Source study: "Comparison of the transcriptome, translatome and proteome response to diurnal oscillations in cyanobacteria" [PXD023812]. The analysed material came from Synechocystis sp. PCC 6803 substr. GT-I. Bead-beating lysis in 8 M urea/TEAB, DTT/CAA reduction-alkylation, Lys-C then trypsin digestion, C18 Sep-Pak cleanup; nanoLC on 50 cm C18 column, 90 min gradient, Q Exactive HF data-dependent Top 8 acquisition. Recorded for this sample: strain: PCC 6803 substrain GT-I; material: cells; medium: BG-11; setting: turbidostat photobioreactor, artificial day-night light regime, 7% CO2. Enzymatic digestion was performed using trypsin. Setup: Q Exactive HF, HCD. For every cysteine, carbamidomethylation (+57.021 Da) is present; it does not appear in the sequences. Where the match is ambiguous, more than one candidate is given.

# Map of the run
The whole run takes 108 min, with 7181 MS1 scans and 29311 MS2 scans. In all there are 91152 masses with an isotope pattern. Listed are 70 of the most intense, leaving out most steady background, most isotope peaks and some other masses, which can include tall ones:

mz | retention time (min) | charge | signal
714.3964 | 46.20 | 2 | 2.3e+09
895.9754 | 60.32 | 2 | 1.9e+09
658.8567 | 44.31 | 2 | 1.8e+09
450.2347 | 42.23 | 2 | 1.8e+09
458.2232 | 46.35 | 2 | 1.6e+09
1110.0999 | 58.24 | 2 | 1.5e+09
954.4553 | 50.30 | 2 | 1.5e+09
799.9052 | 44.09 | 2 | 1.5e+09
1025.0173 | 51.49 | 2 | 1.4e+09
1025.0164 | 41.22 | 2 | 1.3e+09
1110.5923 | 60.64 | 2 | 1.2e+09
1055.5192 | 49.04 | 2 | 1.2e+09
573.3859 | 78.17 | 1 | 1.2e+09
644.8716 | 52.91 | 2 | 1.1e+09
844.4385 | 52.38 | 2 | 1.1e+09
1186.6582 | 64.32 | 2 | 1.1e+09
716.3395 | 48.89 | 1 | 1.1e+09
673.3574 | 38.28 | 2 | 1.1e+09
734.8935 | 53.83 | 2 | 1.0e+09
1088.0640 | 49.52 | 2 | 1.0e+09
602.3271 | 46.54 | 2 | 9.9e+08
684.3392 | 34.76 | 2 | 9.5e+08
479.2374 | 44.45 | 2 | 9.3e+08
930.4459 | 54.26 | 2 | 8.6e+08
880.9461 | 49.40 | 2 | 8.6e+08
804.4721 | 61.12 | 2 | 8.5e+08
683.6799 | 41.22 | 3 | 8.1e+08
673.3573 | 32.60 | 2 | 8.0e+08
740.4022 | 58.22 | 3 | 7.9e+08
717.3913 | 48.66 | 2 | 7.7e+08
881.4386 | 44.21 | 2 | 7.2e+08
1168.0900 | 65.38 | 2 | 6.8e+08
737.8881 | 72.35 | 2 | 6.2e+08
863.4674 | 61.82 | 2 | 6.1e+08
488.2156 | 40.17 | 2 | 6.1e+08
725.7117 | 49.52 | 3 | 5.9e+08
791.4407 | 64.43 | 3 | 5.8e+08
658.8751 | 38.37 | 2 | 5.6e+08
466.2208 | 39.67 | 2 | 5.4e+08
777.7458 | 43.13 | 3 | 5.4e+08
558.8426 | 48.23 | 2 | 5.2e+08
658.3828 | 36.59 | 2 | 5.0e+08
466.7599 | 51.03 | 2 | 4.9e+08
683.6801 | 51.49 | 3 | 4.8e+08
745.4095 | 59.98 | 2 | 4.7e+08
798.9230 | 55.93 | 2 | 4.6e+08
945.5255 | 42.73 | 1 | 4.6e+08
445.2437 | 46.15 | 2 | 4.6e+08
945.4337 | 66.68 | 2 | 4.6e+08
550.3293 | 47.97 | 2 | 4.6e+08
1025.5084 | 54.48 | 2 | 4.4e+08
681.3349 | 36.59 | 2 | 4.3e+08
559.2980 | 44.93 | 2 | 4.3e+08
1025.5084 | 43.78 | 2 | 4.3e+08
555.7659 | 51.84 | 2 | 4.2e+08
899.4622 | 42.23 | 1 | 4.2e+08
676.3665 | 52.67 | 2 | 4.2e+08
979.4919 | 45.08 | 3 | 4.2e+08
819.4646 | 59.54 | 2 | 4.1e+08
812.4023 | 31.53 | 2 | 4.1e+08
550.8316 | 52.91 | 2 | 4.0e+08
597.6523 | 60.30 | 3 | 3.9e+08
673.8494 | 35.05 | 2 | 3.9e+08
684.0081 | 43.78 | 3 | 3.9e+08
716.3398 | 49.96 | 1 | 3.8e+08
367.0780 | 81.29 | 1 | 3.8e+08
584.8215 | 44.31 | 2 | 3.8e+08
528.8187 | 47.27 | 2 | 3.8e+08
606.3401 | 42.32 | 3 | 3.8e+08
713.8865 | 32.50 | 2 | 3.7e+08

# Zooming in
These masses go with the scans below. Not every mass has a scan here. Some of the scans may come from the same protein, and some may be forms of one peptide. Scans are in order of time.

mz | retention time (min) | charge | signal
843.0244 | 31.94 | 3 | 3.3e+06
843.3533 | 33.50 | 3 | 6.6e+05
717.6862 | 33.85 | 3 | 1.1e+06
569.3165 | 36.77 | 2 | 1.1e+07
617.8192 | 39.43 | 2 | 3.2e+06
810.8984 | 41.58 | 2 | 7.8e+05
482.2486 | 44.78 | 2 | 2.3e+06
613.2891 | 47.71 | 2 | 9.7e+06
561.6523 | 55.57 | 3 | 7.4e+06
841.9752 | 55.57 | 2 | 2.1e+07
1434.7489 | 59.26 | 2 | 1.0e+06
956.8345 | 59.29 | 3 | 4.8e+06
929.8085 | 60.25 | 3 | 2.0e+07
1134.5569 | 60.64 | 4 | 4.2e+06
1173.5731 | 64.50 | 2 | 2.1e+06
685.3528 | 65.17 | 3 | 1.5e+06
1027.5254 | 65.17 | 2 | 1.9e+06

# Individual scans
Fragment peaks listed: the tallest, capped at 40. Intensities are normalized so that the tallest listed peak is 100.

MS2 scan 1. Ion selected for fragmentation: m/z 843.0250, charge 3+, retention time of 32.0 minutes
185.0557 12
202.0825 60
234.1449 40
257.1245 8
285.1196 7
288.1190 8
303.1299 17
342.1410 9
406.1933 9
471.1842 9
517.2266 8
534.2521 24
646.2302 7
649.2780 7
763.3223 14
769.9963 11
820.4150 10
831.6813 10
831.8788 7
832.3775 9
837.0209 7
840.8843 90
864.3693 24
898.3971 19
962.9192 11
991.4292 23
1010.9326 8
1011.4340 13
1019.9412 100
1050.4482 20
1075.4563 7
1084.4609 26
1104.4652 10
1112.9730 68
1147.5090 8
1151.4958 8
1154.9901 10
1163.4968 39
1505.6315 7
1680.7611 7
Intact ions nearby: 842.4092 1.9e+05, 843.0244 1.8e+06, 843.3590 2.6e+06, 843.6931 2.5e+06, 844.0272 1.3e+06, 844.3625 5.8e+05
Annotation: 234.1449 y2+ +SK, 406.1933 y4+ +GD, 534.2521 y5+ +Q, 649.2780 y6+ +D, 763.3223 y7+ +N, 864.3693 y8+ +T, 1050.4482 y9+ +W, 1151.4958 y10+ +T, 1680.7611 y14+, 840.8843 y14++, 898.3971 y15++ +D, 962.9192 y16++ +E, 991.4292 y17++ +G, 1019.9412 y18++ +G, 1084.4609 y19++ +E, 1112.9730 y20++ +G, 1163.4968 y21++ +T, 202.0825 b2+ +SN, 303.1299 b3+ +T, 517.2266 y5-NH3+, 831.8788 y14-H2O++, 832.3775 y14-NH3++, 1010.9326 y18-H2O++, 1011.4340 y18-NH3++, 1075.4563 y19-H2O++, 1104.4652 y20-NH3++, 1154.9901 y21-NH3++, 185.0557 b2-NH3+, 285.1196 b3-H2O+, 342.1410 b4-H2O+, 471.1842 b5-H2O+, 837.0209 prec-H2O+++, 288.1190 internal-TGE
Call: SNTGEGGEDPERFTWTNDQGDSK
P(correct): 99%
Runners-up: -

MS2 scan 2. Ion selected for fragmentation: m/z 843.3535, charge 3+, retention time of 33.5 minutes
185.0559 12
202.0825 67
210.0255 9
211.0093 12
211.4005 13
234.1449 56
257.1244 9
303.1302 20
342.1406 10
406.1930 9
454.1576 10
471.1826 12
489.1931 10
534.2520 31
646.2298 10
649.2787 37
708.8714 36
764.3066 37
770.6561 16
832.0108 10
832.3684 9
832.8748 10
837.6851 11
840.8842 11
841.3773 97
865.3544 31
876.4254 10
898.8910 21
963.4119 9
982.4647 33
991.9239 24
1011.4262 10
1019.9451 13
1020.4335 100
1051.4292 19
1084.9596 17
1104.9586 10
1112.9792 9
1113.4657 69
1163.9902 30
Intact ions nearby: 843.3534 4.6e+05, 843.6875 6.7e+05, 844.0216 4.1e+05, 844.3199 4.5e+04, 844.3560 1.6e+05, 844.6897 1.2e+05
Against scan 1, this peptide measures about 0.99 Da heavier. Recurring here: scan 1's b2+, b3+, y2+, y4+, y5+ and y6+. Shifted by that mass, divided by the ion's charge: scan 1's y7+ to 764.3066, y8+ to 865.3544, y9+ to 1051.4292, y14++ to 841.3773, y15++ to 898.8910.
Annotation: 234.1449 y2+ +SK, 406.1930 y4+ +GD, 534.2520 y5+ +Q, 649.2787 y6+ +D, 764.3066 y7+ +N(+0.98), 865.3544 y8+ +T, 1051.4292 y9+ +W, 841.3773 y14++, 898.8910 y15++ +D, 963.4119 y16++ +E, 991.9239 y17++ +G, 1020.4335 y18++ +G, 1084.9596 y19++ +E, 1113.4657 y20++ +G, 1163.9902 y21++ +T, 202.0825 b2+ +SN, 303.1302 b3+ +T, 489.1931 b5+ +GE, 1011.4262 y18-H2O++, 1104.9586 y20-NH3++, 185.0559 b2-NH3+, 342.1406 b4-H2O+, 471.1826 b5-H2O+, 837.6851 prec-NH3+++
Call: SNTGEGGEDPERFTWTN(+0.98)DQGDSK
P(correct): 99%
Runners-up: -

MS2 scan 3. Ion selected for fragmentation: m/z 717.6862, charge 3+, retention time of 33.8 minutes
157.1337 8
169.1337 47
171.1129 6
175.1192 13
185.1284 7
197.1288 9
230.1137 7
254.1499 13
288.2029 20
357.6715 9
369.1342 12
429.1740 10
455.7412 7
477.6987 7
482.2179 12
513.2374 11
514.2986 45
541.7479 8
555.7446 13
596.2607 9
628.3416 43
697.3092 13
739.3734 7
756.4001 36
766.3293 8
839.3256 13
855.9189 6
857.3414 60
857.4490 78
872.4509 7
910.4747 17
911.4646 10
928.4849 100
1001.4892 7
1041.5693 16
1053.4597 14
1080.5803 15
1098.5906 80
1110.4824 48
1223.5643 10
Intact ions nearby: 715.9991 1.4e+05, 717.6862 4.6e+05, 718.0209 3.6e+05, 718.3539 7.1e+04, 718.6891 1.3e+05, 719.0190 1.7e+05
Annotation: 175.1192 y1+ +R, 288.2029 y2+ +L, 514.2986 y4+ +PE, 628.3416 y5+ +N, 756.4001 y6+ +Q, 857.4490 y7+ +T, 928.4849 y8+ +A, 1041.5693 y9+ +I, 1098.5906 y10+ +G, 369.1342 b3+ +ACH, 482.2179 b4+ +L, 596.2607 b5+ +N, 697.3092 b6+ +T, 857.3414 b7+ +C, 429.1740 b7++, 477.6987 b8++ +P, 1053.4597 b9+ +V, 1110.4824 b10+ +G, 555.7446 b10++, 1223.5643 b11+ +I, 739.3734 y6-NH3+, 910.4747 y8-H2O+, 911.4646 y8-NH3+, 455.7412 y8-H2O++, 1080.5803 y10-H2O+, 839.3256 b7-H2O+, 157.1337 internal-IA-CO, 169.1337 internal-PV-CO, 171.1129 internal-GI, 185.1284 internal-IA, 197.1288 internal-PV, 230.1137 internal-TQ, 254.1499 internal-PVG
Call: ACHLNTCPVGIATQNPELR
P(correct): 99%
Runners-up: -

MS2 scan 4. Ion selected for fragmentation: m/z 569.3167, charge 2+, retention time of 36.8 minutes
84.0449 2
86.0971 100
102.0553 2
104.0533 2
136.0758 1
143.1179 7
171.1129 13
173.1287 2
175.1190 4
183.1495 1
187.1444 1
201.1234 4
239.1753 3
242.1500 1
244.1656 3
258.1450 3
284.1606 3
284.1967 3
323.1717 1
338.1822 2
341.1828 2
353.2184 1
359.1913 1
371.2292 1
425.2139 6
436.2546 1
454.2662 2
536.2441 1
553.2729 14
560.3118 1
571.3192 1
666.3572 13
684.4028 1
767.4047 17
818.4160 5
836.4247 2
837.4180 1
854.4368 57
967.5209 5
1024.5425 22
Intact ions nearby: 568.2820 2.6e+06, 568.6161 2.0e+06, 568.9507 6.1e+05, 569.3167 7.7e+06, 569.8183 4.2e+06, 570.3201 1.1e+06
Annotation: 175.1190 y1+ +R, 338.1822 y2+ +Y, 425.2139 y3+ +S, 553.2729 y4+ +Q, 666.3572 y5+ +I, 767.4047 y6+ +T, 854.4368 y7+ +S, 967.5209 y8+ +I, 1024.5425 y9+ +G, 171.1129 b2+ +IG, 284.1967 b3+ +I, 371.2292 b4+ +S, 536.2441 y4-NH3+, 836.4247 y7-H2O+, 837.4180 y7-NH3+, 353.2184 b4-H2O+, 454.2662 b5-H2O+, 143.1179 a2+, 560.3118 prec-H2O++, 173.1287 internal-IS-CO, 201.1234 internal-IS, 242.1500 internal-IQ, 258.1450 internal-GIS, 359.1913 internal-GIST, 84.0449 Q-NH3 immonium, 86.0971 L/I immonium, 136.0758 Y immonium
Call: IGISTIQSYR
P(correct): 99%
Runners-up: -

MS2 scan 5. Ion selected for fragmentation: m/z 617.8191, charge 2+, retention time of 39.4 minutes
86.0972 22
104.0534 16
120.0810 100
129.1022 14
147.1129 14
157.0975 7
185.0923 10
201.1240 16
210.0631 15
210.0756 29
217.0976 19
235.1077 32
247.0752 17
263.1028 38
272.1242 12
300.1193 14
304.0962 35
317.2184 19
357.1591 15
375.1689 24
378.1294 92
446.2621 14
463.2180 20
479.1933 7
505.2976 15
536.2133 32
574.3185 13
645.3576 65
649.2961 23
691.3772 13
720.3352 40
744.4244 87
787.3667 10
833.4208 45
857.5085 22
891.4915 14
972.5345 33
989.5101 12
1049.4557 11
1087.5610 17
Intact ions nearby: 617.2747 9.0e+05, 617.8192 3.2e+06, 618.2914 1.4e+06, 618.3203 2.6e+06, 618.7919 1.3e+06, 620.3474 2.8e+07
Annotation: 147.1129 y1+ +K, 317.2184 y3+ +GL, 446.2621 y4+ +E, 574.3185 y5+ +Q, 645.3576 y6+ +A, 744.4244 y7+ +V, 857.5085 y8+ +I, 972.5345 y9+ +D, 1087.5610 y10+ +N(+0.98), 263.1028 b2+ +FN(+0.98), 378.1294 b3+ +D, 129.1022 y1-H2O+, 235.1077 a2+, 86.0972 L/I immonium, 120.0810 F immonium
Call: FN(+0.98)DIVAQEGLK
P(correct): 99%
Runners-up: -

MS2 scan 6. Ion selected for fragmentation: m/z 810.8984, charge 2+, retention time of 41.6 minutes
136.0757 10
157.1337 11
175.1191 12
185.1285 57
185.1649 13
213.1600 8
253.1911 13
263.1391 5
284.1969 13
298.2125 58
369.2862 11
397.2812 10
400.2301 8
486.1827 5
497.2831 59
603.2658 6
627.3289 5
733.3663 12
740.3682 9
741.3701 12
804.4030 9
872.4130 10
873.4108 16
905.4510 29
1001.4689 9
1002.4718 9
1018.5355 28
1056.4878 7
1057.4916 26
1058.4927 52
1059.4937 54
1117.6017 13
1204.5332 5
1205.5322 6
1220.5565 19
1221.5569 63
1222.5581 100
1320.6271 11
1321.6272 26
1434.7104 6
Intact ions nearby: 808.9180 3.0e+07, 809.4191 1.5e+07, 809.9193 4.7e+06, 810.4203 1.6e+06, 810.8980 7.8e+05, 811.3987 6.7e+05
Annotation: 175.1191 y1+ +R, 733.3663 y6+, 804.4030 y7+ +A, 905.4510 y8+ +T, 1018.5355 y9+ +I, 1117.6017 y10+ +V, 603.2658 b6+, 486.1827 b5-H2O+, 1056.4878 b11-NH3+
Call: TTDGEVITAGQMLER
P(correct): 99%
Runners-up: -

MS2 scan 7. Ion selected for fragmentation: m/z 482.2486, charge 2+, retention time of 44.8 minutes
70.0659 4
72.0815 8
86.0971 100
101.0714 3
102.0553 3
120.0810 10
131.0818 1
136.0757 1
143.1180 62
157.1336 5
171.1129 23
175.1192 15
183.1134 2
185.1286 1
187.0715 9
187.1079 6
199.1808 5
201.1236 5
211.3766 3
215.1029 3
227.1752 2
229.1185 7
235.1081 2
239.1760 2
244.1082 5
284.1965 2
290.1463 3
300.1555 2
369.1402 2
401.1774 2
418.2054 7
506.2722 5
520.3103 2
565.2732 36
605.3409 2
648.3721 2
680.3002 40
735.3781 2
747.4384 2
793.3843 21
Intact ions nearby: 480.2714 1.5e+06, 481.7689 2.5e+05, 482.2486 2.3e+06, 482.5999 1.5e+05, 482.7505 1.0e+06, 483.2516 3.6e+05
Annotation: 175.1192 y1+ +R, 290.1463 y2+ +D, 418.2054 y3+ +Q, 565.2732 y4+ +F, 680.3002 y5+ +D, 793.3843 y6+ +L, 171.1129 b2+ +GL, 284.1965 b3+ +L, 401.1774 y3-NH3+, 143.1180 a2+, 199.1808 internal-LL-CO, 201.1236 internal-LD-CO, 227.1752 internal-LL, 229.1185 internal-LD, 86.0971 L/I immonium, 101.0714 Q immonium, 120.0810 F immonium
Call: GLLDFQDR
P(correct): 99%
Runners-up: -

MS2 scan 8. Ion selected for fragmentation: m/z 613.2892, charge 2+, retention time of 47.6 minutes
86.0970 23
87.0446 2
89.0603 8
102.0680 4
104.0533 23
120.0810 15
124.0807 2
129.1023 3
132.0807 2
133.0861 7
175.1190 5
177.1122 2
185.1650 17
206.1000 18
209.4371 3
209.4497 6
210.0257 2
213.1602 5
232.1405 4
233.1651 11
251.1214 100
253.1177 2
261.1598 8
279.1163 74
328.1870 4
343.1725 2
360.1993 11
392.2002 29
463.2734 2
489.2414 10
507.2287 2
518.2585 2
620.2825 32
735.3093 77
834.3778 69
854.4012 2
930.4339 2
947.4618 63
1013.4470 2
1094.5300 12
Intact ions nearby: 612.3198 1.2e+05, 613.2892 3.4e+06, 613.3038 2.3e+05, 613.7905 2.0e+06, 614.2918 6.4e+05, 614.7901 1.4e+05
Annotation: 175.1190 y1+ +R, 232.1405 y2+ +G, 360.1993 y3+ +Q, 489.2414 y4+ +E, 620.2825 y5+ +M, 735.3093 y6+ +D, 834.3778 y7+ +V, 947.4618 y8+ +L, 1094.5300 y9+ +F, 279.1163 b2+ +MF, 392.2002 b3+ +L, 343.1725 y3-NH3+, 930.4339 y8-NH3+, 251.1214 a2+, 185.1650 internal-LV-CO, 213.1602 internal-LV, 233.1651 internal-FL-CO, 261.1598 internal-FL, 328.1870 internal-LVD, 86.0970 L/I immonium, 104.0533 M immonium, 120.0810 F immonium
Call: MFLVDMEQGR
P(correct): 99%
Runners-up: -

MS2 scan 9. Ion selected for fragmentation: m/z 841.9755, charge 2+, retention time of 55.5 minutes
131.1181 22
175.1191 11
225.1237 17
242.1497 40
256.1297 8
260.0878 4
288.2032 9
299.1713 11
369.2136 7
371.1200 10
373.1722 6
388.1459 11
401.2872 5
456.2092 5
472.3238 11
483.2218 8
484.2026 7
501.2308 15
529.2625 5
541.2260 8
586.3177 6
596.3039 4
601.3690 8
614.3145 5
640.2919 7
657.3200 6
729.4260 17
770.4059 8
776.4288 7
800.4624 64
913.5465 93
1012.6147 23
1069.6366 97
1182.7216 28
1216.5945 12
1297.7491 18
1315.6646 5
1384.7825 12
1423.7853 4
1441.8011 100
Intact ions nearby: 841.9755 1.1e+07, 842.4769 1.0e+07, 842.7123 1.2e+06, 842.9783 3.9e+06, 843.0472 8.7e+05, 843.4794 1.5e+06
Annotation: 175.1191 y1+ +R, 288.2032 y2+ +L, 401.2872 y3+ +I, 472.3238 y4+ +A, 601.3690 y5+ +E, 729.4260 y6+ +Q, 800.4624 y7+ +A, 913.5465 y8+ +I, 1012.6147 y9+ +V, 1069.6366 y10+ +G, 1182.7216 y11+ +L, 1297.7491 y12+ +D, 1384.7825 y13+ +S, 1441.8011 y14+ +G, 242.1497 b2+ +IQ, 299.1713 b3+ +G, 501.2308 b5+ +SD, 614.3145 b6+ +L, 770.4059 b8+ +GV, 1423.7853 y14-H2O+, 776.4288 y15-H2O++, 225.1237 b2-NH3+, 483.2218 b5-H2O+, 484.2026 b5-NH3+, 596.3039 b6-H2O+, 586.3177 a6+, 260.0878 internal-GSD, 373.1722 internal-GSDL, 388.1459 internal-QGSD
Call: IQGSDLGVIAQEAILR
P(correct): 99%
Runners-up: -

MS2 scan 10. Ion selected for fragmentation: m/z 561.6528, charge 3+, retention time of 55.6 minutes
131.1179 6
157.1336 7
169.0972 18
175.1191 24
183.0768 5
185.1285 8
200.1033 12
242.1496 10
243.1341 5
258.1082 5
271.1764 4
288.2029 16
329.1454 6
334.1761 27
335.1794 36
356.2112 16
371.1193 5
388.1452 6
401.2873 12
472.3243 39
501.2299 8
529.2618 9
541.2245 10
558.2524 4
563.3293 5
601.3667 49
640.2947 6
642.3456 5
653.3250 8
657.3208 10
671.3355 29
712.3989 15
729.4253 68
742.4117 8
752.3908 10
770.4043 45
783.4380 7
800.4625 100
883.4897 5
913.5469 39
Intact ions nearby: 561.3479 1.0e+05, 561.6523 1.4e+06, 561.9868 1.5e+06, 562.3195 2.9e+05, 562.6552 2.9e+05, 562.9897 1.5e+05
Same neutral mass as scan 9, at another charge and at about the same time. Shared peaks include that scan's y1+, y2+, y3+, y4+, y5+, y6+, y7+ and y8+.
Annotation: 175.1191 y1+ +R, 288.2029 y2+ +L, 401.2873 y3+ +I, 472.3243 y4+ +A, 601.3667 y5+ +E, 729.4253 y6+ +Q, 800.4625 y7+ +A, 913.5469 y8+ +I, 242.1496 b2+ +IQ, 501.2299 b5+ +GSD, 671.3355 b7+ +LG, 770.4043 b8+ +V, 883.4897 b9+ +I, 712.3989 y6-NH3+, 356.2112 y6-H2O++, 783.4380 y7-NH3+, 653.3250 b7-H2O+, 752.3908 b8-H2O+, 271.1764 a3+, 742.4117 a8+, 157.1336 internal-IA-CO, 185.1285 internal-IA, 200.1033 internal-AQ, 258.1082 internal-QE, 329.1454 internal-AQE, 388.1452 internal-QGSD
Call: IQGSDLGVIAQEAILR
P(correct): 98%
Runners-up: -

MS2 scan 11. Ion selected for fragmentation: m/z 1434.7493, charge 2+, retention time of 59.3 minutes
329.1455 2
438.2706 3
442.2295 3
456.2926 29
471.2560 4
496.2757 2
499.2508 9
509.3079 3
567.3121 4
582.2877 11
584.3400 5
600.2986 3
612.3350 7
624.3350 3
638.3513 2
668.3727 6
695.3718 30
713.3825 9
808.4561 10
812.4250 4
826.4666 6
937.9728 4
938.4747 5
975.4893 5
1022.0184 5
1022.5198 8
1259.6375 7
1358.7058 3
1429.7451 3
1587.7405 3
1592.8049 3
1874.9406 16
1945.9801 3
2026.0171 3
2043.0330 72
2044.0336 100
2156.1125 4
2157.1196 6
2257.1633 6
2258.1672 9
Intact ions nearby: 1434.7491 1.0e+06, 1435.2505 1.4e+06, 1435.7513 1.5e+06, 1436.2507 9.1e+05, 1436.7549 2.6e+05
Annotation: 456.2926 y4+, 668.3727 y6+ +PD, 812.4250 y8+ +GS, 975.4893 y9+ +Y, 1259.6375 y12+ +GNI, 1358.7058 y13+ +V, 1429.7451 y14+ +A, 1592.8049 y15+ +Y, 1874.9406 y18+ +PGQ, 937.9728 y18++, 1945.9801 y19+ +A, 2043.0330 y20+ +P, 1022.0184 y20++, 2156.1125 y21+ +I, 2257.1633 y22+ +T, 442.2295 b5+, 499.2508 b6+ +G, 612.3350 b7+ +I, 713.3825 b8+ +T, 826.4666 b9+ +I, 2026.0171 y20-NH3+, 695.3718 b8-H2O+, 808.4561 b9-H2O+, 471.2560 a6+, 584.3400 a7+, 329.1455 internal-AGAE, 938.4747 y18++ isotope, 1022.5198 y20++ isotope, 2044.0336 y20+ isotope, 2157.1196 y21+ isotope, 2258.1672 y22+ isotope
Call: IAGAEGITIPAPGQYAVGNIYGSPDPLAR
P(correct): 99%
Runners-up: -

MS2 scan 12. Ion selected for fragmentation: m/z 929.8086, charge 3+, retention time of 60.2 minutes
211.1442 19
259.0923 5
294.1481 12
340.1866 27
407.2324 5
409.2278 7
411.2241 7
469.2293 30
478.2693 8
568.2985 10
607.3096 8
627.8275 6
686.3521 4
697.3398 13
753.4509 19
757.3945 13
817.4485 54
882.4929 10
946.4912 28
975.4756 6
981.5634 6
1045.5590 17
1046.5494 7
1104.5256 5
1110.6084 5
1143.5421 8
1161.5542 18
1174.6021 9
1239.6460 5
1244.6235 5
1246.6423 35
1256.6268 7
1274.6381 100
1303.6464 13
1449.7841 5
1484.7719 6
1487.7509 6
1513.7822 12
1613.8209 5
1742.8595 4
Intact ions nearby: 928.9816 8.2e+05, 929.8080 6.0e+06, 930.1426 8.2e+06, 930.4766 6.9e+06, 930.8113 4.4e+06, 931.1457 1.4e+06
Annotation: 294.1481 y2+ +M(+15.99)K, 407.2324 y3+ +I, 478.2693 y4+ +A, 607.3096 y5+ +E, 817.4485 y7+ +PI, 409.2278 y7++, 946.4912 y8+ +E, 1045.5590 y9+ +V, 1174.6021 y10+ +E, 1303.6464 y11+ +E, 1513.7822 y13+ +PL, 757.3945 y13++, 1161.5542 b10+, 1274.6381 b11+ +I, 686.3521 b12++ +P, 1484.7719 b13+ +L, 1613.8209 b14+ +E, 1742.8595 b15+ +E, 753.4509 y7-CH4SO+, 882.4929 y8-CH4SO+, 981.5634 y9-CH4SO+, 1110.6084 y10-CH4SO+, 1239.6460 y11-CH4SO+, 1449.7841 y13-CH4SO+, 1143.5421 b10-H2O+, 1256.6268 b11-H2O+, 1246.6423 a11+, 211.1442 internal-IP, 259.0923 internal-EE, 340.1866 internal-PLE, 411.2241 internal-PIEA, 469.2293 internal-PLEE, 568.2985 internal-PLEEV, 697.3398 internal-PLEEVE
Call: GLLDFQDRESIPLEEVEPIEAIM(+15.99)K
P(correct): 99%
Runners-up: -

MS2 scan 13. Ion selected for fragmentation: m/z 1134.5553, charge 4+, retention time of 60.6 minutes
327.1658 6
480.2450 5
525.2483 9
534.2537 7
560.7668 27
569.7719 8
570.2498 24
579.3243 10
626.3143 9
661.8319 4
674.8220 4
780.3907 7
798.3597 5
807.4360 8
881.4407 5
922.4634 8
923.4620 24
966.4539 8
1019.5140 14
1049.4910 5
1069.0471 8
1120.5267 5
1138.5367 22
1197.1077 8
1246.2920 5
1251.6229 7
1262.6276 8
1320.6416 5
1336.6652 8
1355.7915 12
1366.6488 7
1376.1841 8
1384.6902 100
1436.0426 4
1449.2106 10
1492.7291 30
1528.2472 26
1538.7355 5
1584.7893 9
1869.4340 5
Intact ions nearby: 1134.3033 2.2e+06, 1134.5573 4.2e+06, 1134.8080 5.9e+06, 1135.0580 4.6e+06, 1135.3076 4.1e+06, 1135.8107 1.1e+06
Annotation: 579.3243 y4+, 807.4360 y6+ +LD, 922.4634 y7+ +D, 1138.5367 y9+ +TD, 569.7719 y9++, 1251.6229 y10+ +L, 626.3143 y10++, 881.4407 y15++, 1019.5140 y17++ +YI, 1069.0471 y18++ +V, 1197.1077 y20++ +QQ, 1262.6276 y21++ +M, 1384.6902 y23++ +PF, 923.4620 y23+++, 1449.2106 y24++ +E, 1492.7291 y25++ +S, 1528.2472 y26++ +A, 1584.7893 y27++ +I, 1246.2920 y33+++, 1436.0426 y38+++, 798.3597 b7+, 1366.6488 b13+, 1120.5267 y9-H2O+, 560.7668 y9-H2O++, 1376.1841 y23-NH3++, 327.1658 internal-PTQ, 570.2498 internal-PTQNE
Call: DIPTQNEPLGETAIASEPFMQQVYIARPEGLTDDLDFERK as its M+1 isotope
P(correct): 85%
Runners-up: -

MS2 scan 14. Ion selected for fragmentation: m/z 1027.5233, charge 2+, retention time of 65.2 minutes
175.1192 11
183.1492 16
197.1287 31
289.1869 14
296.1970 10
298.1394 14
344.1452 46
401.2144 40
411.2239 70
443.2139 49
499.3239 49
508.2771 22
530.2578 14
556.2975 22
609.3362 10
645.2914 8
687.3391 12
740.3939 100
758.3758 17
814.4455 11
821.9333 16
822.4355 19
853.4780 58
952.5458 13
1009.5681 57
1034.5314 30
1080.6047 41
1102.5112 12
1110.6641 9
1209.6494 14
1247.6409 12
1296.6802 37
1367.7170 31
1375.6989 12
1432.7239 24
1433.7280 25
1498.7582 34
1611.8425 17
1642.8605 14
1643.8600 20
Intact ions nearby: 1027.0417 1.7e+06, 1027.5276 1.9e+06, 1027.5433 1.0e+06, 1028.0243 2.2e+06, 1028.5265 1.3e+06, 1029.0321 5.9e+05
Annotation: 175.1192 y1+ +R, 401.2144 y3+ +PE, 530.2578 y4+ +E, 740.3939 y6+ +PI, 853.4780 y7+ +L, 952.5458 y8+ +V, 1009.5681 y9+ +G, 1080.6047 y10+ +A, 1209.6494 y11+ +E, 1296.6802 y12+ +S, 1367.7170 y13+ +A, 1498.7582 y14+ +M, 1611.8425 y15+ +I, 344.1452 b3+ +DDL, 443.2139 b4+ +V, 556.2975 b5+ +I, 687.3391 b6+ +M, 758.3758 b7+ +A, 1102.5112 b11+
Call: DDLVIMASEAGVLPIEPER
P(correct): 99%
Runners-up: -

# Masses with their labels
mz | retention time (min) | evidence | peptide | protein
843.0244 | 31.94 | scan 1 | SNTGEGGEDPERFTWTNDQGDSK | gltB
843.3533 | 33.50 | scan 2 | SNTGEGGEDPERFTWTN(+0.98)DQGDSK | gltB
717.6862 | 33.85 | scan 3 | ACHLNTCPVGIATQNPELR | gltB
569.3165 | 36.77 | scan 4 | IGISTIQSYR | gltB
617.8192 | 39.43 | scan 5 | FN(+0.98)DIVAQEGLK | gltB
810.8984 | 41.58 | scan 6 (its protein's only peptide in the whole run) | TTDGEVITAGQMLER | ABC transporter (P74317) (rests on one peptide)
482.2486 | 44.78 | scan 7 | GLLDFQDR | gltB
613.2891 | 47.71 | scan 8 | MFLVDMEQGR | gltB
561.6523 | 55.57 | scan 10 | IQGSDLGVIAQEAILR | gltB
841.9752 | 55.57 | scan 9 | IQGSDLGVIAQEAILR | gltB
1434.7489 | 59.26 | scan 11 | IAGAEGITIPAPGQYAVGNIYGSPDPLAR | gltB
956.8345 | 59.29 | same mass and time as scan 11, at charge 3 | IAGAEGITIPAPGQYAVGNIYGSPDPLAR | gltB
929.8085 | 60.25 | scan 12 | GLLDFQDRESIPLEEVEPIEAIM(+15.99)K | gltB
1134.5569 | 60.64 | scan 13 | DIPTQNEPLGETAIASEPFMQQVYIARPEGLTDDLDFERK as its M+1 isotope | gltB
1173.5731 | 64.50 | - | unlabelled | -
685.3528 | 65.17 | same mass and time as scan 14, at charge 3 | DDLVIMASEAGVLPIEPER | gltB
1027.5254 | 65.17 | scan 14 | DDLVIMASEAGVLPIEPER | gltB

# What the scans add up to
- Scans 1, 2, 3, 4, 5, 7, 8, 9, 10, 11, 12, 13 and 14: 11 peptides of Ferredoxin-dependent glutamate synthase 1 (gltB, P55037). These scans cover residues 100-128, 135-145, 151-190, 404-422, 434-443, 754-763, 789-804, 875-898, 929-951 and 1155-1173 of its 1550 residues.